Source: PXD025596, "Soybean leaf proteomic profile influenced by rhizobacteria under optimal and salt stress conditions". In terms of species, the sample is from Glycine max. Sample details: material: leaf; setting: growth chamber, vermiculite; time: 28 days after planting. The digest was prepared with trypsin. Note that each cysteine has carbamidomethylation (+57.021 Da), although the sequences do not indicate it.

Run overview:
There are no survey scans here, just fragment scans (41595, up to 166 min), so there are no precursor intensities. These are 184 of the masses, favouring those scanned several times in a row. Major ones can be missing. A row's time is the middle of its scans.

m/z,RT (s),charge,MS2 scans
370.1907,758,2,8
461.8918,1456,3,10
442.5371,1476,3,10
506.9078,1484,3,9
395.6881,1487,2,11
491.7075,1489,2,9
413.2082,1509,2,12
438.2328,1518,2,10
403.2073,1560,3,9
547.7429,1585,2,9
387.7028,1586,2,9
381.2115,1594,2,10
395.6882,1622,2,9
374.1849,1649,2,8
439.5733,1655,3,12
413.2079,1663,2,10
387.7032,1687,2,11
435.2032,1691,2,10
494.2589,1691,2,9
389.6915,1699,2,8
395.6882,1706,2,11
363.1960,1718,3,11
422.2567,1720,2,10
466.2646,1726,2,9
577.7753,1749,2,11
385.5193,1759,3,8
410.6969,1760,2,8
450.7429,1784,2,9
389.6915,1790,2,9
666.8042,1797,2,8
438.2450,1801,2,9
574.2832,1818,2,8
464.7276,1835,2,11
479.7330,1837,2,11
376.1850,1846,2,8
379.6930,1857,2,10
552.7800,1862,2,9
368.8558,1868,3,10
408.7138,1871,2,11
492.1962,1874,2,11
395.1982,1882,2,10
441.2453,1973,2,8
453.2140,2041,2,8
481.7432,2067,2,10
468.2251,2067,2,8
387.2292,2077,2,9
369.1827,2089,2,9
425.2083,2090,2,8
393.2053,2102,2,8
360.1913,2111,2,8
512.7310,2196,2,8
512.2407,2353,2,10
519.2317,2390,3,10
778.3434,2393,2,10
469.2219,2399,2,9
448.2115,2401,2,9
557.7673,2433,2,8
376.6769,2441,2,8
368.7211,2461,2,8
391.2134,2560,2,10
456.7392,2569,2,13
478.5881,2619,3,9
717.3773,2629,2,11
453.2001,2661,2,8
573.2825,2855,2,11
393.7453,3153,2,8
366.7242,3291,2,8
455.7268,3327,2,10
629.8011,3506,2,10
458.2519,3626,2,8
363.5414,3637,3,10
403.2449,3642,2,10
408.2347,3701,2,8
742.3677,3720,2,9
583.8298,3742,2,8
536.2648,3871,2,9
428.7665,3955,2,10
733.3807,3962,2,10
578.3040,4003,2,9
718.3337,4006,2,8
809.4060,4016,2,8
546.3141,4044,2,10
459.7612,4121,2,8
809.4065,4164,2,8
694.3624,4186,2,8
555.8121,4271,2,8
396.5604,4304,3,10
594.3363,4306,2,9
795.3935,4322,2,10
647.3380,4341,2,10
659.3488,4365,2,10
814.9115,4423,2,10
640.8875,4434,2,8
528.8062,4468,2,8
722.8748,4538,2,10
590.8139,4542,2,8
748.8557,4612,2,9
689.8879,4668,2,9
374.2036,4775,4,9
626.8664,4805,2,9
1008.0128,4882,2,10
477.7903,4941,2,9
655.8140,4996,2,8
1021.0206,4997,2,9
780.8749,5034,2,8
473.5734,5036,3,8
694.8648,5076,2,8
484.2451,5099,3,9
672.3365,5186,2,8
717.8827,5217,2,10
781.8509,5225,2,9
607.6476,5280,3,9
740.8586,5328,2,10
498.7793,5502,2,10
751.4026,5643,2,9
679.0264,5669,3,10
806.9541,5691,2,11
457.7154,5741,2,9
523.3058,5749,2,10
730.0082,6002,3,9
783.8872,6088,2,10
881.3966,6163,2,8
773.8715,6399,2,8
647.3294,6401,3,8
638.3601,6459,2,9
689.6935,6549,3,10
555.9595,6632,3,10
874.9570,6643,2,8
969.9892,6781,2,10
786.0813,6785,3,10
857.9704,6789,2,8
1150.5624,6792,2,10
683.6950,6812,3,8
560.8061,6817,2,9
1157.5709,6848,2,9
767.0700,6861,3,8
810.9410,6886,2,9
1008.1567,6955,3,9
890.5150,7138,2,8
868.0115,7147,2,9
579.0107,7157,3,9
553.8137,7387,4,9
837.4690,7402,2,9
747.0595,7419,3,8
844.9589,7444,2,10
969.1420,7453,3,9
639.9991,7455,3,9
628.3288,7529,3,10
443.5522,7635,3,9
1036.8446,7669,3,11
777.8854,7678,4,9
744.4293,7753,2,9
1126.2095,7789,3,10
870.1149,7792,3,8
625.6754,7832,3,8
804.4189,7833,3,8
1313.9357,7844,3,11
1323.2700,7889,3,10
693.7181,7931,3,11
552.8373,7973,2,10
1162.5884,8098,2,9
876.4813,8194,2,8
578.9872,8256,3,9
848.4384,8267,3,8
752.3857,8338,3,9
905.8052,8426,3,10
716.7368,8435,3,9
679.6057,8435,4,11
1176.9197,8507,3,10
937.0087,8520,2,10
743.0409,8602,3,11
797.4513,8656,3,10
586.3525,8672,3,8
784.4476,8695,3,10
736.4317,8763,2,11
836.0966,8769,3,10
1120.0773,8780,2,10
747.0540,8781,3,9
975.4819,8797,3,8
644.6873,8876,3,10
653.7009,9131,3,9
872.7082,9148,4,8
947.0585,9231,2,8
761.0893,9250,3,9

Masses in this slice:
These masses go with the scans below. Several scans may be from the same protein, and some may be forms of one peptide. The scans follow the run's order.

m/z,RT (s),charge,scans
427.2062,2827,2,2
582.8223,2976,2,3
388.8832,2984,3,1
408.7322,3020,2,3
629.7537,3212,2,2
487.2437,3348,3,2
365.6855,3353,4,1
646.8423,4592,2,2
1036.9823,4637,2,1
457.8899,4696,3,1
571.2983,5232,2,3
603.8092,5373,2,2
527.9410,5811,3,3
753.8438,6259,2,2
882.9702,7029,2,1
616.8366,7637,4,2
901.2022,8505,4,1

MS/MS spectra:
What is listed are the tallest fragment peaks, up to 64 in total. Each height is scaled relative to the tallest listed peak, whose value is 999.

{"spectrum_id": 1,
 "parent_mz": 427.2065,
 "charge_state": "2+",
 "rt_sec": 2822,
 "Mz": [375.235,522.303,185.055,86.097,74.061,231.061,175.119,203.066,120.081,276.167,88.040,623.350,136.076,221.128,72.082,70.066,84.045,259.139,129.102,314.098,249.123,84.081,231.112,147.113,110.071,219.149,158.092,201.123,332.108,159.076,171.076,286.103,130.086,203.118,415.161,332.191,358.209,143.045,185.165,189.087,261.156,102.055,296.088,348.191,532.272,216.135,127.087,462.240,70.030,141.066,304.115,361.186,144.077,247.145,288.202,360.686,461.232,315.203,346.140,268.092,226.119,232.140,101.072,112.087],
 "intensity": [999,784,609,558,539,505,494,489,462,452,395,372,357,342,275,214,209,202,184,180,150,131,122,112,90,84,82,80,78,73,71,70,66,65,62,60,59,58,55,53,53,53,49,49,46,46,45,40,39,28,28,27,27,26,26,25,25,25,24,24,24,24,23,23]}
Annotation:
- y1, 175.119
- y2, 276.167
- y3, 375.235
- y4, 522.303
- y5, 623.350
- b2, 231.061
- b3, 332.108
- y1-NH3, 158.092
- y2-NH3, 259.139
- y3-NH3, 358.209
- y6-H2O++, 360.686
- b3-H2O, 314.098
- a1, 88.040
- a2, 203.066
- a3, 304.115
- internal VT, 201.123
- internal FV-CO, 219.149
- internal TF-CO, 221.128
- internal TF-H2O, 231.112
- internal FV, 247.145
- internal TF, 249.123
- internal TFV, 348.191
- imm. V, 72.082
- imm. T, 74.061
- imm. R-NH3, 112.087
- imm. F, 120.081
Ranked matches:
1) DDTFVTR, probability 98%
From: Puromycin-sensitive aminopeptidase (GLYMA_08G015900, A0A0R0IPA5)

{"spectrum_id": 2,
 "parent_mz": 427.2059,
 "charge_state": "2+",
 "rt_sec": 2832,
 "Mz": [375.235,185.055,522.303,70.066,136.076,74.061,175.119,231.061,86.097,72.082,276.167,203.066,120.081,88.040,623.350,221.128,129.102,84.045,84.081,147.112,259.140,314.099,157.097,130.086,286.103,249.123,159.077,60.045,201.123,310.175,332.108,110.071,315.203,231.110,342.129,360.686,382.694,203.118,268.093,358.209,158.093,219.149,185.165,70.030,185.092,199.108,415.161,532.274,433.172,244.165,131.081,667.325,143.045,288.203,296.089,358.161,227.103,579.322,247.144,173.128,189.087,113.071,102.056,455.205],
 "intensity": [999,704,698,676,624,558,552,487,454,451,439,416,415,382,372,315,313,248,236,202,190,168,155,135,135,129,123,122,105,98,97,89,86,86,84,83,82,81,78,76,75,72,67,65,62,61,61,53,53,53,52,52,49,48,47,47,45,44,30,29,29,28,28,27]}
Same precursor as scan 1 and at about the same time. Recurring here: scan 1's b2, b3, y1, y2, y3, y4 and y5.
Annotation:
- y1, 175.119
- y2, 276.167
- y3, 375.235
- y4, 522.303
- y5, 623.350
- b2, 231.061
- b3, 332.108
- y1-NH3, 158.093
- y2-NH3, 259.140
- y3-NH3, 358.209
- y6-H2O++, 360.686
- b3-H2O, 314.099
- a1, 88.040
- a2, 203.066
- internal VT-CO, 173.128
- internal VT, 201.123
- internal FV-CO, 219.149
- internal TF-CO, 221.128
- internal FV, 247.144
- internal TF, 249.123
- imm. V, 72.082
- imm. T, 74.061
- imm. F, 120.081
Ranked matches:
1) DDTFVTR, probability 98%
From: Puromycin-sensitive aminopeptidase (GLYMA_08G015900, A0A0R0IPA5)

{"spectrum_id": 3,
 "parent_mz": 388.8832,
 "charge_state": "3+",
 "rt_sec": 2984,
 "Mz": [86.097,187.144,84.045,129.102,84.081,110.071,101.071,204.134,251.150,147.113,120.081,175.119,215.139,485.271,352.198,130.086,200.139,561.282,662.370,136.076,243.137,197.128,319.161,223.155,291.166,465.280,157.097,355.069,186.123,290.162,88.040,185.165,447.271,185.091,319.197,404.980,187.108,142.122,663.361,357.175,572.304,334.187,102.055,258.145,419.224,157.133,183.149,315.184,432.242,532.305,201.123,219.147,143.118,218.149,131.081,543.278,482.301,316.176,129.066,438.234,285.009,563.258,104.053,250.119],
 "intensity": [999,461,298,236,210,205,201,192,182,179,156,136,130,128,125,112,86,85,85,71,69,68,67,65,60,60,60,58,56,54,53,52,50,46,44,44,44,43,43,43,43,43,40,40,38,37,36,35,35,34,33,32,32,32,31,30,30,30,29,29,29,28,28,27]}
Annotation:
- y1, 147.113
- y2, 204.134
- y3, 291.166
- y5, 485.271
- y5++, 243.137
- y6, 572.304
- b2, 251.150
- b3, 352.198
- b4, 465.280
- y1-H2O, 129.102
- y1-NH3, 130.086
- y2-H2O, 186.123
- y2-NH3, 187.108
- b3-H2O, 334.187
- b4-H2O, 447.271
- a2, 223.155
- internal SP-CO, 157.097
- internal SP, 185.091
- internal LT-CO, 187.144
- internal LT-H2O, 197.128
- internal LT, 215.139
- imm. Q-NH3, 84.045
- imm. K-NH3, 84.081
- imm. L/I, 86.097
- imm. Q, 101.071
- imm. H, 110.071
Ranked matches:
1) HLTIQSPPSGK, probability 99%
From: Puromycin-sensitive aminopeptidase (GLYMA_08G015900, A0A0R0IPA5)

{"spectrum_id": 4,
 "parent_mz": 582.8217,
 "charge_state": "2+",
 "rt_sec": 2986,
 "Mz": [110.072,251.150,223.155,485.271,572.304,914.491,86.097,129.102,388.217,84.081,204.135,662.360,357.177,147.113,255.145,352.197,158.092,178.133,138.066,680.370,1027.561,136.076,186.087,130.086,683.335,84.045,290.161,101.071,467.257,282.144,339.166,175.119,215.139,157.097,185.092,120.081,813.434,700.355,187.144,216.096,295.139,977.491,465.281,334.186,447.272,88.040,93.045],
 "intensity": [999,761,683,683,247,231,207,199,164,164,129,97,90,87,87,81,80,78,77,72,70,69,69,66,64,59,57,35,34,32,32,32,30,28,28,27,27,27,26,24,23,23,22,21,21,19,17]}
Same neutral mass as scan 3, at another charge and at about the same time. Recurring here: scan 3's b2, b3, b4, y1, y2, y5 and y6.
Annotation:
- y1, 147.113
- y2, 204.135
- y4, 388.217
- y5, 485.271
- y6, 572.304
- y7, 700.355
- y8, 813.434
- y9, 914.491
- b2, 251.150
- b3, 352.197
- b4, 465.281
- b6, 680.370
- y1-H2O, 129.102
- y1-NH3, 130.086
- y5-H2O, 467.257
- y7-NH3, 683.335
- b3-H2O, 334.186
- b4-H2O, 447.272
- b6-H2O, 662.360
- a2, 223.155
- internal SP-CO, 157.097
- internal SP, 185.092
- internal LT-CO, 187.144
- internal LT, 215.139
- internal QS, 216.096
- internal SPP, 282.144
- internal PPSG, 339.166
- imm. Q-NH3, 84.045
- imm. K-NH3, 84.081
- imm. L/I, 86.097
- imm. Q, 101.071
- imm. H, 110.072
Ranked matches:
1) HLTIQSPPSGK, probability 99%
From: Puromycin-sensitive aminopeptidase (GLYMA_08G015900, A0A0R0IPA5)

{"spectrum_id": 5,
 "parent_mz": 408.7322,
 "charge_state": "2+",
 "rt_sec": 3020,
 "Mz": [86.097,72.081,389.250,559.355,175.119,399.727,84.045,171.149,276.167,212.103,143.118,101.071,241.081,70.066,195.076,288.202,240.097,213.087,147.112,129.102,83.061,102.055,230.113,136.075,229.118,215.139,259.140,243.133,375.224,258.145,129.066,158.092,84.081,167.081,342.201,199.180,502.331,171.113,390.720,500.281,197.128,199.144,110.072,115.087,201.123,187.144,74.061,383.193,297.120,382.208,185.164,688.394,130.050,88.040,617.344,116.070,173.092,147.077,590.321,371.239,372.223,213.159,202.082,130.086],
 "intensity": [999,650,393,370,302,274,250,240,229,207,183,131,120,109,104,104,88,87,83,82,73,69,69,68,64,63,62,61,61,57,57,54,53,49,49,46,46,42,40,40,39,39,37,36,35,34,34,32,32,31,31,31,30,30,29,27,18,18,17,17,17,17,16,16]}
Annotation:
- y1, 175.119
- y2, 276.167
- y3, 389.250
- y4, 502.331
- y5, 559.355
- y6, 688.394
- y1-NH3, 158.092
- y2-NH3, 259.140
- y3-H2O, 371.239
- y3-NH3, 372.223
- b2-H2O, 240.097
- b2-NH3, 241.081
- b3-H2O, 297.120
- a1, 101.071
- a2, 230.113
- precursor-H2O++, 399.727
- internal GL-CO, 143.118
- internal GL, 171.113
- internal LT-CO, 187.144
- internal LT-H2O, 197.128
- internal LT, 215.139
- imm. T, 74.061
- imm. E-H2O, 84.045
- imm. L/I, 86.097
- imm. E, 102.055
Ranked matches:
1) QEGLLTR, probability 99%
From: Small ribosomal subunit protein uS9c (LOC100811697, I1M8G8)

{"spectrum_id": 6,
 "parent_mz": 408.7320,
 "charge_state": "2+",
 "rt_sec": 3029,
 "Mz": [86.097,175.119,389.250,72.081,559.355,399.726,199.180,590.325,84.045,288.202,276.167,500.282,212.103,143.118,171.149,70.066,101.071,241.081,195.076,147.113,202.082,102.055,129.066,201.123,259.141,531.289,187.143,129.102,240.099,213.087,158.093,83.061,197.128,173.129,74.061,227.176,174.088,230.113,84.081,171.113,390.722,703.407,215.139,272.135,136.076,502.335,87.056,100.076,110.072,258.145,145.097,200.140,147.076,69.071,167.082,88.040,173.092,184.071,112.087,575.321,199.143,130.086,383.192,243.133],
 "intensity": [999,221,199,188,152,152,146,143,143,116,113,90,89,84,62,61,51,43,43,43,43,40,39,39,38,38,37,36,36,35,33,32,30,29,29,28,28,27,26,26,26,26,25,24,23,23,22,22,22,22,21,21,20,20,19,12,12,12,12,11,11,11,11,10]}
The same precursor as scan 5 and at about the same time. Shared peaks include scan 5's y1, y2, y3, y4 and y5.
Annotation:
- y1, 175.119
- y2, 276.167
- y3, 389.250
- y4, 502.335
- y5, 559.355
- y1-NH3, 158.093
- y2-NH3, 259.141
- b2-H2O, 240.099
- b2-NH3, 241.081
- a1, 101.071
- a2, 230.113
- precursor-H2O++, 399.726
- internal GL-CO, 143.118
- internal GL, 171.113
- internal LT-CO, 187.143
- internal LT-H2O, 197.128
- internal LL-CO, 199.180
- internal LT, 215.139
- internal LL, 227.176
- imm. T, 74.061
- imm. E-H2O, 84.045
- imm. L/I, 86.097
- imm. E, 102.055
- imm. R-NH3, 112.087
Ranked matches:
1) QEGLLTR, probability 99%
From: Small ribosomal subunit protein uS9c (LOC100811697, I1M8G8)

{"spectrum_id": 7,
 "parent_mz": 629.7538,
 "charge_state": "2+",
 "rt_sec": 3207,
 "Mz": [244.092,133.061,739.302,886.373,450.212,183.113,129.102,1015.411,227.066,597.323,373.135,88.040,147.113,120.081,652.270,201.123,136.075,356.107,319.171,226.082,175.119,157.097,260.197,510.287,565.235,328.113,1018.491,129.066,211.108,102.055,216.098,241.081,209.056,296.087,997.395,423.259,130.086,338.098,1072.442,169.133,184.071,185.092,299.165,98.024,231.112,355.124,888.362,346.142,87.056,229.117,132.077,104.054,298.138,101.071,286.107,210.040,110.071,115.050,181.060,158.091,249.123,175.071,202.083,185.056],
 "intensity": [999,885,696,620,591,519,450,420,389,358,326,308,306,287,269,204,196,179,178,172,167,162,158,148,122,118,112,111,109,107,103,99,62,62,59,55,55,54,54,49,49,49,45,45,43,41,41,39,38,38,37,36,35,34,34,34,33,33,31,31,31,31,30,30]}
Annotation:
- y1, 175.119
- y3, 319.171
- y4, 450.212
- y5, 565.235
- y6, 652.270
- y7, 739.302
- y8, 886.373
- y9, 1015.411
- b2, 244.092
- b3, 373.135
- y1-NH3, 158.091
- y9-H2O, 997.395
- b2-H2O, 226.082
- b2-NH3, 227.066
- b3-H2O, 355.124
- b3-NH3, 356.107
- a1, 88.040
- a2, 216.098
- internal SS, 175.071
- imm. Q, 101.071
- imm. E, 102.055
- imm. M, 104.054
- imm. F, 120.081
Ranked matches:
1) DQEFSSDMGSR, probability 99%
From: a variant or close relative of Puromycin-sensitive aminopeptidase (GLYMA_08G015900, A0A0R0IPA5)

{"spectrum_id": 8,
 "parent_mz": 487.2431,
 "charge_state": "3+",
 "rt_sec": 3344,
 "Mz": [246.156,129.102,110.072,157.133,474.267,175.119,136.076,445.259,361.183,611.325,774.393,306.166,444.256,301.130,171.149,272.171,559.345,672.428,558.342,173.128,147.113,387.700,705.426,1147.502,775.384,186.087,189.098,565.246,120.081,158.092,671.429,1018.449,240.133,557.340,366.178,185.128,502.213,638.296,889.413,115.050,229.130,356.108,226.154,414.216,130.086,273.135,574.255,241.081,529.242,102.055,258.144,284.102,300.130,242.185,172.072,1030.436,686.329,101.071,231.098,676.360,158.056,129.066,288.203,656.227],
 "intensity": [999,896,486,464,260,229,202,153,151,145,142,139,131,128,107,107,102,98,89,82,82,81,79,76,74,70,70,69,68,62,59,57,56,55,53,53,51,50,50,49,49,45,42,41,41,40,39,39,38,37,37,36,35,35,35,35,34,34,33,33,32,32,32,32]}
Annotation:
- y1, 175.119
- y2, 246.156
- y3, 361.183
- y4, 474.267
- y5, 611.325
- y5++, 306.166
- y6, 774.393
- y6++, 387.700
- y7, 889.413
- y8, 1018.449
- y9, 1147.502
- y9++, 574.255
- y10++, 638.296
- b2, 185.128
- b6, 686.329
- y1-NH3, 158.092
- y2-NH3, 229.130
- y9-H2O++, 565.246
- a2, 157.133
- internal KE-H2O, 240.133
- internal LK, 242.185
- internal KE, 258.144
- internal YH-CO, 273.135
- internal YH, 301.130
- internal HLD, 366.178
- internal YHL, 414.216
- internal KEED, 502.213
- internal DYHL, 529.242
- imm. E, 102.055
- imm. H, 110.072
- imm. Y, 136.076
Ranked matches:
1) ALKEEDYHLDAR, probability 99%
From: Puromycin-sensitive aminopeptidase (GLYMA_08G015900, A0A0R0IPA5)

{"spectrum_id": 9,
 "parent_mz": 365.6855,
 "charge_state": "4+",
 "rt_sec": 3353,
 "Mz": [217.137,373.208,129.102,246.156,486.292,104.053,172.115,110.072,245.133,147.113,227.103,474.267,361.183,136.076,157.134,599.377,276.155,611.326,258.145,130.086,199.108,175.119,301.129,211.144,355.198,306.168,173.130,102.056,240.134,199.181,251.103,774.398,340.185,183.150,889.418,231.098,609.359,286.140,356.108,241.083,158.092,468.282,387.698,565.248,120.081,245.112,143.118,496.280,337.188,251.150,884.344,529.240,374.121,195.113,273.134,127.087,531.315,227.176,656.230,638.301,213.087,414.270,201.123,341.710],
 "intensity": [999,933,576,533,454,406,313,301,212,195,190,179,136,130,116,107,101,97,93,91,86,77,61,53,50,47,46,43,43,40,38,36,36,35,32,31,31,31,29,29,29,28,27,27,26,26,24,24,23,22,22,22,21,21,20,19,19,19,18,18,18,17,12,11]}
Same neutral mass as scan 8, in a different charge state and at about the same time. The peaks in common include scan 8's y2, y3, y4, y5, y5++, y6++, y7 and y10++.
Annotation:
- y1, 175.119
- y2, 246.156
- y3, 361.183
- y4, 474.267
- y5, 611.326
- y5++, 306.168
- y6++, 387.698
- y7, 889.418
- y10++, 638.301
- y1-NH3, 158.092
- y9-H2O++, 565.248
- a2, 157.134
- internal EED-H2O, 356.108
- internal EED, 374.121
- internal DYHL, 529.240
- imm. E, 102.056
- imm. H, 110.072
- imm. Y, 136.076
Ranked matches:
1) ALKEEDYHLDAR, probability 99%
From: Puromycin-sensitive aminopeptidase (GLYMA_08G015900, A0A0R0IPA5)

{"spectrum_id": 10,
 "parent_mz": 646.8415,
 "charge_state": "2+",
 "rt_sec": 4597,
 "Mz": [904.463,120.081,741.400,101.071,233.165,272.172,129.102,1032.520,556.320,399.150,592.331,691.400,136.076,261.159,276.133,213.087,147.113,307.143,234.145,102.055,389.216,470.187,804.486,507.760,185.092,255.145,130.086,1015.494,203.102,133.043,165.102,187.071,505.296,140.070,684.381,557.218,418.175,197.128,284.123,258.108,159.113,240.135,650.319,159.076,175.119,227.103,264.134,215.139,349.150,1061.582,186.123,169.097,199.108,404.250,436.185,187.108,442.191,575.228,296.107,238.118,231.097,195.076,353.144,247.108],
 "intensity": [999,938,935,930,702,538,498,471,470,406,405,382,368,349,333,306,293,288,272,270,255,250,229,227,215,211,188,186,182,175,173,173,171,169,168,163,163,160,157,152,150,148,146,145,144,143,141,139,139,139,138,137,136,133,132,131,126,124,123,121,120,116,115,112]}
Annotation:
- y1, 175.119
- y2, 272.172
- y6, 556.320
- y7, 684.381
- y8, 741.400
- y9, 904.463
- y10, 1032.520
- b2, 261.159
- b3, 389.216
- y2-NH3, 255.145
- y10-NH3, 1015.494
- a2, 233.165
- internal QYG, 349.150
- imm. Q, 101.071
- imm. F, 120.081
- imm. Y, 136.076
Ranked matches:
1) IFQYGQGGGIPR, probability 99%
From: Thylakoid membrane protein slr0575 (LOC100810571, C6T7J8)

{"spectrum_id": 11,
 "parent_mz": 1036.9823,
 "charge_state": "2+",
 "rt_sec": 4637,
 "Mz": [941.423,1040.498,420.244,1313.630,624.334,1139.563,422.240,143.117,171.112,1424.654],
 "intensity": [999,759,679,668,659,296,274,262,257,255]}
Annotation:
- y4, 420.244
- y6, 624.334
- y9, 941.423
- y10, 1040.498
- y11, 1139.563
- y13, 1313.630
- b2, 171.112
- y14-NH3, 1424.654
- a2, 143.117
Ranked matches:
1) AVDSSTAQSSVVSDDGFSVSK, probability 90%
From: Thylakoid membrane protein slr0575 (LOC100810571, C6T7J8)

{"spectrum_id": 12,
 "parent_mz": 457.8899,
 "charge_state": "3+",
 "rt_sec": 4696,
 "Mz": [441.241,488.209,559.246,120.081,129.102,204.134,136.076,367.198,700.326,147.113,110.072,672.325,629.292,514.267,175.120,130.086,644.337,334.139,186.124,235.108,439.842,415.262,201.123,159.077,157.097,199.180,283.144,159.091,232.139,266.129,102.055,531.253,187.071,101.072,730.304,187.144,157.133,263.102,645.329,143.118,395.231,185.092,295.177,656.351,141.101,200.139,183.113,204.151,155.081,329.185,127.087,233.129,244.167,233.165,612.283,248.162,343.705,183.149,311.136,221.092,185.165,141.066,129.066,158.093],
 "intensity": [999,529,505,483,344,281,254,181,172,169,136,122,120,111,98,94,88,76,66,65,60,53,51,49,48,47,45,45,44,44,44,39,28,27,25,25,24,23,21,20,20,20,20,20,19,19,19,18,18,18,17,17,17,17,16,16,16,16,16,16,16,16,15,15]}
Annotation:
- y1, 147.113
- y2, 204.134
- y3, 367.198
- y4, 514.267
- y5, 629.292
- y6, 700.326
- b4, 488.209
- b5, 559.246
- b6, 672.325
- y1-H2O, 129.102
- y1-NH3, 130.086
- y2-H2O, 186.124
- a5, 531.253
- a6, 644.337
- internal DA-CO, 159.077
- internal DA, 187.071
- internal YG, 221.092
- internal DF-CO, 235.108
- internal DF, 263.102
- internal FY-CO, 283.144
- internal FY, 311.136
- internal ADF, 334.139
- imm. F, 120.081
- imm. Y, 136.076
Ranked matches:
1) TRDDALADFYGK, probability 99%
From: a variant or close relative of Puromycin-sensitive aminopeptidase (GLYMA_08G015900, A0A0R0IPA5)

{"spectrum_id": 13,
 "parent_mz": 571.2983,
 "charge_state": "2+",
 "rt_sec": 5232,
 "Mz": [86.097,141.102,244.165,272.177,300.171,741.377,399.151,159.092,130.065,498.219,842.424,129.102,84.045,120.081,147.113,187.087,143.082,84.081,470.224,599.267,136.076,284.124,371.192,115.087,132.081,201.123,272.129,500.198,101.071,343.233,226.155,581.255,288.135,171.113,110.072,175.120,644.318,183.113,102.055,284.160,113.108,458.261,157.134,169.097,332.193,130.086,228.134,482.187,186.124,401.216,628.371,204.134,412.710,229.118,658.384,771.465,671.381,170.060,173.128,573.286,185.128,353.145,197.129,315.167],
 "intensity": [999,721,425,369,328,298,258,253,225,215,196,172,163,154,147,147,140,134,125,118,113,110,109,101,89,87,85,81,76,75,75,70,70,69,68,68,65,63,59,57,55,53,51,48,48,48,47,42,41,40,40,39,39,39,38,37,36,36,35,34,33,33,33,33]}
Annotation:
- y1, 147.113
- y2, 244.165
- y3, 343.233
- y4, 458.261
- y5, 573.286
- y6, 644.318
- y7, 741.377
- y7++, 371.192
- y8, 842.424
- b2, 300.171
- b3, 401.216
- y1-H2O, 129.102
- y1-NH3, 130.086
- y2-H2O, 226.155
- y8-H2O++, 412.710
- a2, 272.177
- internal PA-CO, 141.102
- internal PA, 169.097
- internal VP, 197.129
- internal PAD, 284.124
- internal WT, 288.135
- internal PADD, 399.151
- internal PADDV, 498.219
- imm. K-NH3, 84.081
- imm. L/I, 86.097
- imm. W, 159.092
Ranked matches:
1) IWTPADDVPK, probability 99%
From: Puromycin-sensitive aminopeptidase (GLYMA_08G015900, A0A0R0IPA5)

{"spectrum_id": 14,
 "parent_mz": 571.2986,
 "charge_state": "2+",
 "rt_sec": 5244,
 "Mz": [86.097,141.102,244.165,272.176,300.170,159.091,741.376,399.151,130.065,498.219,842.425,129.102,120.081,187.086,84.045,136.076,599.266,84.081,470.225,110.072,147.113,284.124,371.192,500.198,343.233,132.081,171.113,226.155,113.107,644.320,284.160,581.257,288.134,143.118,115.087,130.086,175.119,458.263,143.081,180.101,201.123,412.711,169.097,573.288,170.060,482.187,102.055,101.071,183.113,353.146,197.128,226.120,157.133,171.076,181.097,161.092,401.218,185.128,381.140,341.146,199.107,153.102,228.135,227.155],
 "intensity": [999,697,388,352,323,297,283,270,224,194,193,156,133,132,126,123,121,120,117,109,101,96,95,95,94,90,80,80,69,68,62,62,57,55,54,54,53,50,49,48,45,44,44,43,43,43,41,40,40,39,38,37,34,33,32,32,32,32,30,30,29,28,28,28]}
Same precursor as scan 13 and at about the same time. Shared peaks include scan 13's y2, y3, y4, y5, y6, y7, y7++ and y8.
Annotation:
- y1, 147.113
- y2, 244.165
- y3, 343.233
- y4, 458.263
- y5, 573.288
- y6, 644.320
- y7, 741.376
- y7++, 371.192
- y8, 842.425
- b2, 300.170
- b3, 401.218
- y1-H2O, 129.102
- y1-NH3, 130.086
- y2-H2O, 226.155
- y8-H2O++, 412.711
- a2, 272.176
- internal PA-CO, 141.102
- internal PA, 169.097
- internal TP-CO, 171.113
- internal TP-H2O, 181.097
- internal VP, 197.128
- internal TP, 199.107
- internal PAD, 284.124
- internal WT, 288.134
- internal PADD, 399.151
- internal PADDV, 498.219
- imm. K-NH3, 84.081
- imm. L/I, 86.097
- imm. W, 159.091
Ranked matches:
1) IWTPADDVPK, probability 99%
From: Puromycin-sensitive aminopeptidase (GLYMA_08G015900, A0A0R0IPA5)

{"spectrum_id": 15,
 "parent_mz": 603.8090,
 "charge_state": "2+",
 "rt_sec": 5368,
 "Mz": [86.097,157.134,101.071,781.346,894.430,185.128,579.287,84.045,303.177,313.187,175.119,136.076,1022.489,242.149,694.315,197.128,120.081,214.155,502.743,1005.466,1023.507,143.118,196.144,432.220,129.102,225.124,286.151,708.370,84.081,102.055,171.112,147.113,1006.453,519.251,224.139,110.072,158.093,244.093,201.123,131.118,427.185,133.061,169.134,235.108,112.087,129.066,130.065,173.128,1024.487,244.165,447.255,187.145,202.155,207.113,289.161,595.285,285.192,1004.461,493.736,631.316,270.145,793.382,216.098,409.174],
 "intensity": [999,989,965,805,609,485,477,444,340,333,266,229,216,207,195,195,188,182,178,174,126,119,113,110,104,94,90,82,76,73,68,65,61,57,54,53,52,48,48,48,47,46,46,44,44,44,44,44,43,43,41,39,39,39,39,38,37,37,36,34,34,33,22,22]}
Annotation:
- y1, 175.119
- y2, 303.177
- y3, 432.220
- y4, 579.287
- y5, 694.315
- y6, 781.346
- y7, 894.430
- y8, 1022.489
- b2, 185.128
- b3, 313.187
- y1-NH3, 158.093
- y2-NH3, 286.151
- y8-NH3, 1005.466
- y8-H2O++, 502.743
- a2, 157.134
- a3, 285.192
- internal LS-CO, 173.128
- internal LS, 201.123
- internal LQ-CO, 214.155
- internal LQ, 242.149
- imm. E-H2O, 84.045
- imm. L/I, 86.097
- imm. Q, 101.071
- imm. E, 102.055
- imm. R-NH3, 112.087
- imm. F, 120.081
Ranked matches:
1) ALQLSDFEQR, probability 99%
From: Thylakoid membrane protein slr0575 (LOC100810571, C6T7J8)

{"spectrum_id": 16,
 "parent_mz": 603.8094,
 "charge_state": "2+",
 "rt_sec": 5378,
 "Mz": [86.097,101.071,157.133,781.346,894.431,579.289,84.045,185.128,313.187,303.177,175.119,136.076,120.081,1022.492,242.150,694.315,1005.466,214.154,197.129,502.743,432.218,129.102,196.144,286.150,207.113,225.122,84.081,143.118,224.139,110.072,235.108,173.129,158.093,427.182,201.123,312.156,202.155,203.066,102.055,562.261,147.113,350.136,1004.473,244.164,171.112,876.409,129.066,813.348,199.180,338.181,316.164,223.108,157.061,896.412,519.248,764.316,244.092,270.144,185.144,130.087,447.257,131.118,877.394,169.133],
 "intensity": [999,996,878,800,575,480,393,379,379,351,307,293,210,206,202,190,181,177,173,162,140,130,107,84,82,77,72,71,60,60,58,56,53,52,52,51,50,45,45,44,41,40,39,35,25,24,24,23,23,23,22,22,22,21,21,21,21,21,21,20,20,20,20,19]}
The same precursor as scan 15 and at about the same time. Recurring here: scan 15's y1, y2, y3, y4, y5, y6, y7 and y8.
Annotation:
- y1, 175.119
- y2, 303.177
- y3, 432.218
- y4, 579.289
- y5, 694.315
- y6, 781.346
- y7, 894.431
- y8, 1022.492
- b2, 185.128
- b3, 313.187
- y1-NH3, 158.093
- y2-NH3, 286.150
- y4-NH3, 562.261
- y6-NH3, 764.316
- y8-H2O, 1004.473
- y8-NH3, 1005.466
- y8-H2O++, 502.743
- a2, 157.133
- internal LS-CO, 173.129
- internal LS, 201.123
- internal SD, 203.066
- internal LQ-CO, 214.154
- internal LQ, 242.150
- internal SDF, 350.136
- imm. E-H2O, 84.045
- imm. L/I, 86.097
- imm. Q, 101.071
- imm. E, 102.055
- imm. F, 120.081
Ranked matches:
1) ALQLSDFEQR, probability 99%
From: Thylakoid membrane protein slr0575 (LOC100810571, C6T7J8)

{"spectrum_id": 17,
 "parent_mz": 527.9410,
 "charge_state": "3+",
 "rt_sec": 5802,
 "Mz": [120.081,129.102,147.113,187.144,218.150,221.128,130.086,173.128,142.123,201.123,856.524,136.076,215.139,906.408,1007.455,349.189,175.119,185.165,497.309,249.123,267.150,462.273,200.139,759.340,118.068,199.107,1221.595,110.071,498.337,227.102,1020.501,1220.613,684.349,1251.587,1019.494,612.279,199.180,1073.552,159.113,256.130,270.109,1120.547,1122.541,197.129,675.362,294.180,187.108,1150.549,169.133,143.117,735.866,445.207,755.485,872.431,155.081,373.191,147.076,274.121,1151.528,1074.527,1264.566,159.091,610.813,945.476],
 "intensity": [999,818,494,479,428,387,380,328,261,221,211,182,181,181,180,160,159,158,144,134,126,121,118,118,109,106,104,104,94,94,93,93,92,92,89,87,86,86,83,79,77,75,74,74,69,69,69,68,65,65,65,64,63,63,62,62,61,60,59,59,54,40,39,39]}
Annotation:
- y1, 147.113
- y2, 218.150
- y3, 349.189
- y4, 462.273
- y8, 945.476
- y9, 1073.552
- y10, 1220.613
- y10++, 610.813
- y11++, 684.349
- b2, 215.139
- b9, 1120.547
- y1-H2O, 129.102
- y1-NH3, 130.086
- y2-H2O, 200.139
- y2-NH3, 201.123
- b2-H2O, 197.129
- a2, 187.144
- imm. F, 120.081
Ranked matches:
1) ITFFQDRPDIMAK, probability 99%
From: Puromycin-sensitive aminopeptidase (GLYMA_08G015900, A0A0R0IPA5)

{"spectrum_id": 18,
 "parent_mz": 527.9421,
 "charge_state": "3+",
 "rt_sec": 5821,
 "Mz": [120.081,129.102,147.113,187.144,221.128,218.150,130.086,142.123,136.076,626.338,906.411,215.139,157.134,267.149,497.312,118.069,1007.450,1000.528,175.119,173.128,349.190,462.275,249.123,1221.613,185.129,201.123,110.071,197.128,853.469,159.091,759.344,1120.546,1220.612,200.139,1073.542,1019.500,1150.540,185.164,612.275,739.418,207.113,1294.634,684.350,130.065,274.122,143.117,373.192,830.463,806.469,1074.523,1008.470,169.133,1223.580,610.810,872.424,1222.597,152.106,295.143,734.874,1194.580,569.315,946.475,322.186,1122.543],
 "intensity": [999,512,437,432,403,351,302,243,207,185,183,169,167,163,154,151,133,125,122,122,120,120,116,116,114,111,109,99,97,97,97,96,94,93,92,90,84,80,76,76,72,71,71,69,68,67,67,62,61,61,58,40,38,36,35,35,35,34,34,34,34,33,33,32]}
Same precursor as scan 17 and at about the same time. The peaks in common include that scan's y1, y2, y3, y4, y9, y10, y10++ and y11++.
Annotation:
- y1, 147.113
- y2, 218.150
- y3, 349.190
- y4, 462.275
- y7, 830.463
- y9, 1073.542
- y10, 1220.612
- y10++, 610.810
- y11++, 684.350
- y12++, 734.874
- b2, 215.139
- b9, 1120.546
- y1-H2O, 129.102
- y1-NH3, 130.086
- y2-H2O, 200.139
- y2-NH3, 201.123
- b2-H2O, 197.128
- a2, 187.144
- internal TF-CO, 221.128
- internal TF, 249.123
- internal FF-CO, 267.149
- internal FF, 295.143
- imm. F, 120.081
- y10 13C, 1221.613
Ranked matches:
1) ITFFQDRPDIMAK, probability 99%
From: Puromycin-sensitive aminopeptidase (GLYMA_08G015900, A0A0R0IPA5)

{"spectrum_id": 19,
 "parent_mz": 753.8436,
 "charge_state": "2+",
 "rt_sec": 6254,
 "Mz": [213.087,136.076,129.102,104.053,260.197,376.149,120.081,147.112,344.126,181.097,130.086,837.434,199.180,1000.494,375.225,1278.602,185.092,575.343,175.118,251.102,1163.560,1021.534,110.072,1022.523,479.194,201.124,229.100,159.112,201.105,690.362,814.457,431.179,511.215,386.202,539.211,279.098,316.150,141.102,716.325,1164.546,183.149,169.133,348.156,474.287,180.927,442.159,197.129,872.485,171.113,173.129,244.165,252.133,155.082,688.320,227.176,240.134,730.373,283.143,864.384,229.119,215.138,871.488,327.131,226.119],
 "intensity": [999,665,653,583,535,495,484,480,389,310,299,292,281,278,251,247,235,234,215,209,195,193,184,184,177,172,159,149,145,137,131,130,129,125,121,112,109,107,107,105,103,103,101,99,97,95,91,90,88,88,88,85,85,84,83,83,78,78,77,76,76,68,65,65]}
Annotation:
- y1, 147.112
- y2, 260.197
- y3, 375.225
- y4, 474.287
- y5, 575.343
- y6, 690.362
- y7, 837.434
- y8, 1000.494
- y9, 1163.560
- y10, 1278.602
- y11++, 688.320
- b2, 229.100
- b3, 344.126
- y1-H2O, 129.102
- y1-NH3, 130.086
- a2, 201.105
- internal TV-CO, 173.129
- internal PD-CO, 185.092
- internal TV, 201.124
- internal PD, 213.087
- internal DL, 229.119
- internal DY-CO, 251.102
- internal DY, 279.098
- internal DTV, 316.150
- internal YY, 327.131
- internal PDY, 376.149
- internal DTVD, 431.179
- internal DYY, 442.159
- internal PDYY, 539.211
- imm. M, 104.053
- imm. F, 120.081
- imm. Y, 136.076
Ranked matches:
1) MPDYYFDTVDLK, probability 99%
From: Puromycin-sensitive aminopeptidase (GLYMA_08G015900, A0A0R0IPA5)

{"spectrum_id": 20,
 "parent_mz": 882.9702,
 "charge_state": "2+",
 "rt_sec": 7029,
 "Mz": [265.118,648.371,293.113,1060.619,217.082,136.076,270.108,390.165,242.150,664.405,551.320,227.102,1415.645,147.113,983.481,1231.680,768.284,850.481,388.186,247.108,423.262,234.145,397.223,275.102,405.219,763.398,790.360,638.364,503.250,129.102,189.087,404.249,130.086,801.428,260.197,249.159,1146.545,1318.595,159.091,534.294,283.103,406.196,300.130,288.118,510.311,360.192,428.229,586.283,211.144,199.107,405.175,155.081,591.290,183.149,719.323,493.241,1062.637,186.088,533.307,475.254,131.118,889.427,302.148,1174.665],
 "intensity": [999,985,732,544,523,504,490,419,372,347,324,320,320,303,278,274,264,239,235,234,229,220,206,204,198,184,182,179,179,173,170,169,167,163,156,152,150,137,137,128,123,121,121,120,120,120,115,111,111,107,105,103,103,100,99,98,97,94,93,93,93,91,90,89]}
Annotation:
- y1, 147.113
- y2, 260.197
- y3, 423.262
- y4, 551.320
- y5, 664.405
- y6, 850.481
- y8, 1060.619
- y9, 1174.665
- y10, 1231.680
- b2, 293.113
- b3, 406.196
- y1-H2O, 129.102
- y1-NH3, 130.086
- y4-H2O, 533.307
- y4-NH3, 534.294
- b2-H2O, 275.102
- b3-H2O, 388.186
- a2, 265.118
- internal QGN, 300.130
- internal PLW, 397.223
- internal WLQ, 428.229
- internal PLWL, 510.311
- internal WLQY, 591.290
- internal PLWLQ, 638.364
- internal PLWLQY, 801.428
- imm. Y, 136.076
- imm. W, 159.091
Ranked matches:
1) EYLQGNPLWLQYIK, probability 99%
From: Small ribosomal subunit protein uS9c (LOC100811697, I1M8G8)

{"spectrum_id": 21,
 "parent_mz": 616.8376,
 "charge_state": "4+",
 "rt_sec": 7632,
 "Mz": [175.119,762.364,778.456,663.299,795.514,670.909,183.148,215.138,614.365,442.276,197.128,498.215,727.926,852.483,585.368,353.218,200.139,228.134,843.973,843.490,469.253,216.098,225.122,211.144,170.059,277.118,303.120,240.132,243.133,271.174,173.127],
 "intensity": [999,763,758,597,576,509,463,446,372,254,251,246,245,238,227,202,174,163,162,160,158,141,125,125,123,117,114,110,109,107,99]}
Annotation:
- y1, 175.119
- y5, 585.368
- y7, 795.514
- y10++, 614.365
- y11++, 670.909
- y12++, 727.926
- y13++, 778.456
- b5, 663.299
- b6, 762.364
- y2-NH3, 271.174
- b2-H2O, 240.132
- b4-H2O, 498.215
- internal PI-CO, 183.148
- internal NI-CO, 200.139
- internal PI, 211.144
- internal TN, 216.098
- internal NI, 228.134
- internal EF, 277.118
Ranked matches:
1) KEEEFVFTNIFERPIPSLLR, probability 90%
From: a variant or close relative of Puromycin-sensitive aminopeptidase (GLYMA_08G015900, A0A0R0IPA5)

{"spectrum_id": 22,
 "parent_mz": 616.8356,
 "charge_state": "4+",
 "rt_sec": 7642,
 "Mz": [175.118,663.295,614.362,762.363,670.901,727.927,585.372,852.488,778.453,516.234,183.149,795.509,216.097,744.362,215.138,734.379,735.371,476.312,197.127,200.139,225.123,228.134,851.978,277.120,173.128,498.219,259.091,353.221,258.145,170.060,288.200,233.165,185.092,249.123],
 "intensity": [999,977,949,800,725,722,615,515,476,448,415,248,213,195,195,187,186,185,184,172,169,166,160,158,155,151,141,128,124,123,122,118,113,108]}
Same precursor as scan 21 and at about the same time. The peaks in common include scan 21's b6, y1, y5, y7, y10++, y11++, y12++ and y13++.
Annotation:
- y1, 175.118
- y2, 288.200
- y5, 585.372
- y7, 795.509
- y8++, 476.312
- y10++, 614.362
- y11++, 670.901
- y12++, 727.927
- y13++, 778.453
- y14++, 851.978
- b2, 258.145
- b4, 516.234
- b5, 663.295
- b6, 762.363
- b3-H2O++, 185.092
- b4-H2O, 498.219
- b6-H2O, 744.362
- internal NI-CO, 200.139
- internal TN, 216.097
- internal NI, 228.134
- internal FT, 249.123
- internal EE, 259.091
- internal EF, 277.120
Ranked matches:
1) KEEEFVFTNIFERPIPSLLR, probability 99%
From: a variant or close relative of Puromycin-sensitive aminopeptidase (GLYMA_08G015900, A0A0R0IPA5)

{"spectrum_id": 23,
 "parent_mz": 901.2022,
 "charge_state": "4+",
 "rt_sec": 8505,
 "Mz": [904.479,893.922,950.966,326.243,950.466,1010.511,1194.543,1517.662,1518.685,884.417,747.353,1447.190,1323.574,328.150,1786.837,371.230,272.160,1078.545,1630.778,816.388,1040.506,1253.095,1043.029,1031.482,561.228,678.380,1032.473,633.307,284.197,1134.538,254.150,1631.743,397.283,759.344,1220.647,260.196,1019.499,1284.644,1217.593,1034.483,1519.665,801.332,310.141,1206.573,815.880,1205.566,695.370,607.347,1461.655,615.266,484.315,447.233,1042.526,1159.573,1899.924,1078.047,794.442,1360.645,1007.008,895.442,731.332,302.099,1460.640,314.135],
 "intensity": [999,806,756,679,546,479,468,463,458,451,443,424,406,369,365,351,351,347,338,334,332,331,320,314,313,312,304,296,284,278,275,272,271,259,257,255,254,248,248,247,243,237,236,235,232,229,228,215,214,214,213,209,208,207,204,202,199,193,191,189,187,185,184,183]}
Annotation:
- y4, 447.233
- y5, 633.307
- y6, 747.353
- y7, 884.417
- y8, 1031.482
- y9, 1194.543
- y10, 1323.574
- y11, 1460.640
- y12, 1517.662
- y12++, 759.344
- y13++, 815.880
- y15, 1786.837
- y15++, 893.922
- y16, 1899.924
- y16++, 950.466
- y17++, 1007.008
- y18++, 1042.526
- y19++, 1078.047
- y20++, 1159.573
- y24++, 1360.645
- b3, 326.243
- b4, 397.283
- b5, 484.315
- b13, 1284.644
- internal LAS-H2O, 254.150
- internal LAS, 272.160
- internal VLA, 284.197
- internal DAD, 302.099
- internal PET-H2O, 310.141
- internal SPE, 314.135
- internal PET, 328.150
- internal VLAS, 371.230
- internal PETATD, 615.266
- y13++ 13C, 816.388
- y16++ 13C, 950.966
- y18++ 13C, 1043.029
- y19++ 13C, 1078.545
- y11 13C, 1461.655
Ranked matches:
1) LVLASPETATDADYAAILGVIGHEYFHNWTGNR, probability 99%
From: Puromycin-sensitive aminopeptidase (GLYMA_08G015900, A0A0R0IPA5)

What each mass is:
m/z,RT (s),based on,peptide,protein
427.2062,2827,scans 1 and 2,DDTFVTR,Puromycin-sensitive aminopeptidase (A0A0R0IPA5)
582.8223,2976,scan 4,HLTIQSPPSGK,Puromycin-sensitive aminopeptidase (A0A0R0IPA5)
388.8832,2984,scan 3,HLTIQSPPSGK,Puromycin-sensitive aminopeptidase (A0A0R0IPA5)
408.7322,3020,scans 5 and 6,QEGLLTR,Small ribosomal subunit protein uS9c (I1M8G8)
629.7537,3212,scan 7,DQEFSSDMGSR,a variant or close relative of Puromycin-sensitive aminopeptidase (A0A0R0IPA5)
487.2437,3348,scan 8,ALKEEDYHLDAR,Puromycin-sensitive aminopeptidase (A0A0R0IPA5)
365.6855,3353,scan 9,ALKEEDYHLDAR,Puromycin-sensitive aminopeptidase (A0A0R0IPA5)
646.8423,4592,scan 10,IFQYGQGGGIPR,Thylakoid membrane protein slr0575 (C6T7J8)
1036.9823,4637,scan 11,AVDSSTAQSSVVSDDGFSVSK,Thylakoid membrane protein slr0575 (C6T7J8)
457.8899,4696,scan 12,TRDDALADFYGK,a variant or close relative of Puromycin-sensitive aminopeptidase (A0A0R0IPA5)
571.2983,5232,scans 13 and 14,IWTPADDVPK,Puromycin-sensitive aminopeptidase (A0A0R0IPA5)
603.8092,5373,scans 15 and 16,ALQLSDFEQR,Thylakoid membrane protein slr0575 (C6T7J8)
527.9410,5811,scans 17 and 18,ITFFQDRPDIMAK,Puromycin-sensitive aminopeptidase (A0A0R0IPA5)
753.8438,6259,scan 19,MPDYYFDTVDLK,Puromycin-sensitive aminopeptidase (A0A0R0IPA5)
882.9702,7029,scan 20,EYLQGNPLWLQYIK,Small ribosomal subunit protein uS9c (I1M8G8)
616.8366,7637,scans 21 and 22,KEEEFVFTNIFERPIPSLLR,a variant or close relative of Puromycin-sensitive aminopeptidase (A0A0R0IPA5)
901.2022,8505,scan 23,LVLASPETATDADYAAILGVIGHEYFHNWTGNR,Puromycin-sensitive aminopeptidase (A0A0R0IPA5)

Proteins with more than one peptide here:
- Scans 1, 2, 3, 4, 7, 8, 9, 12, 13, 14, 17, 18, 19, 21, 22 and 23: 10 peptides of Puromycin-sensitive aminopeptidase (GLYMA_08G015900, A0A0R0IPA5) or of its close relatives.
- Scans 5, 6 and 20: 2 peptides of Small ribosomal subunit protein uS9c (LOC100811697, I1M8G8). These scans cover residues 113-126 and 177-183 of its 207 residues.
- Scans 10, 11, 15 and 16: 3 peptides of Thylakoid membrane protein slr0575 (LOC100810571, C6T7J8). These scans cover residues 68-88, 190-201 and 230-239 of its 278 residues.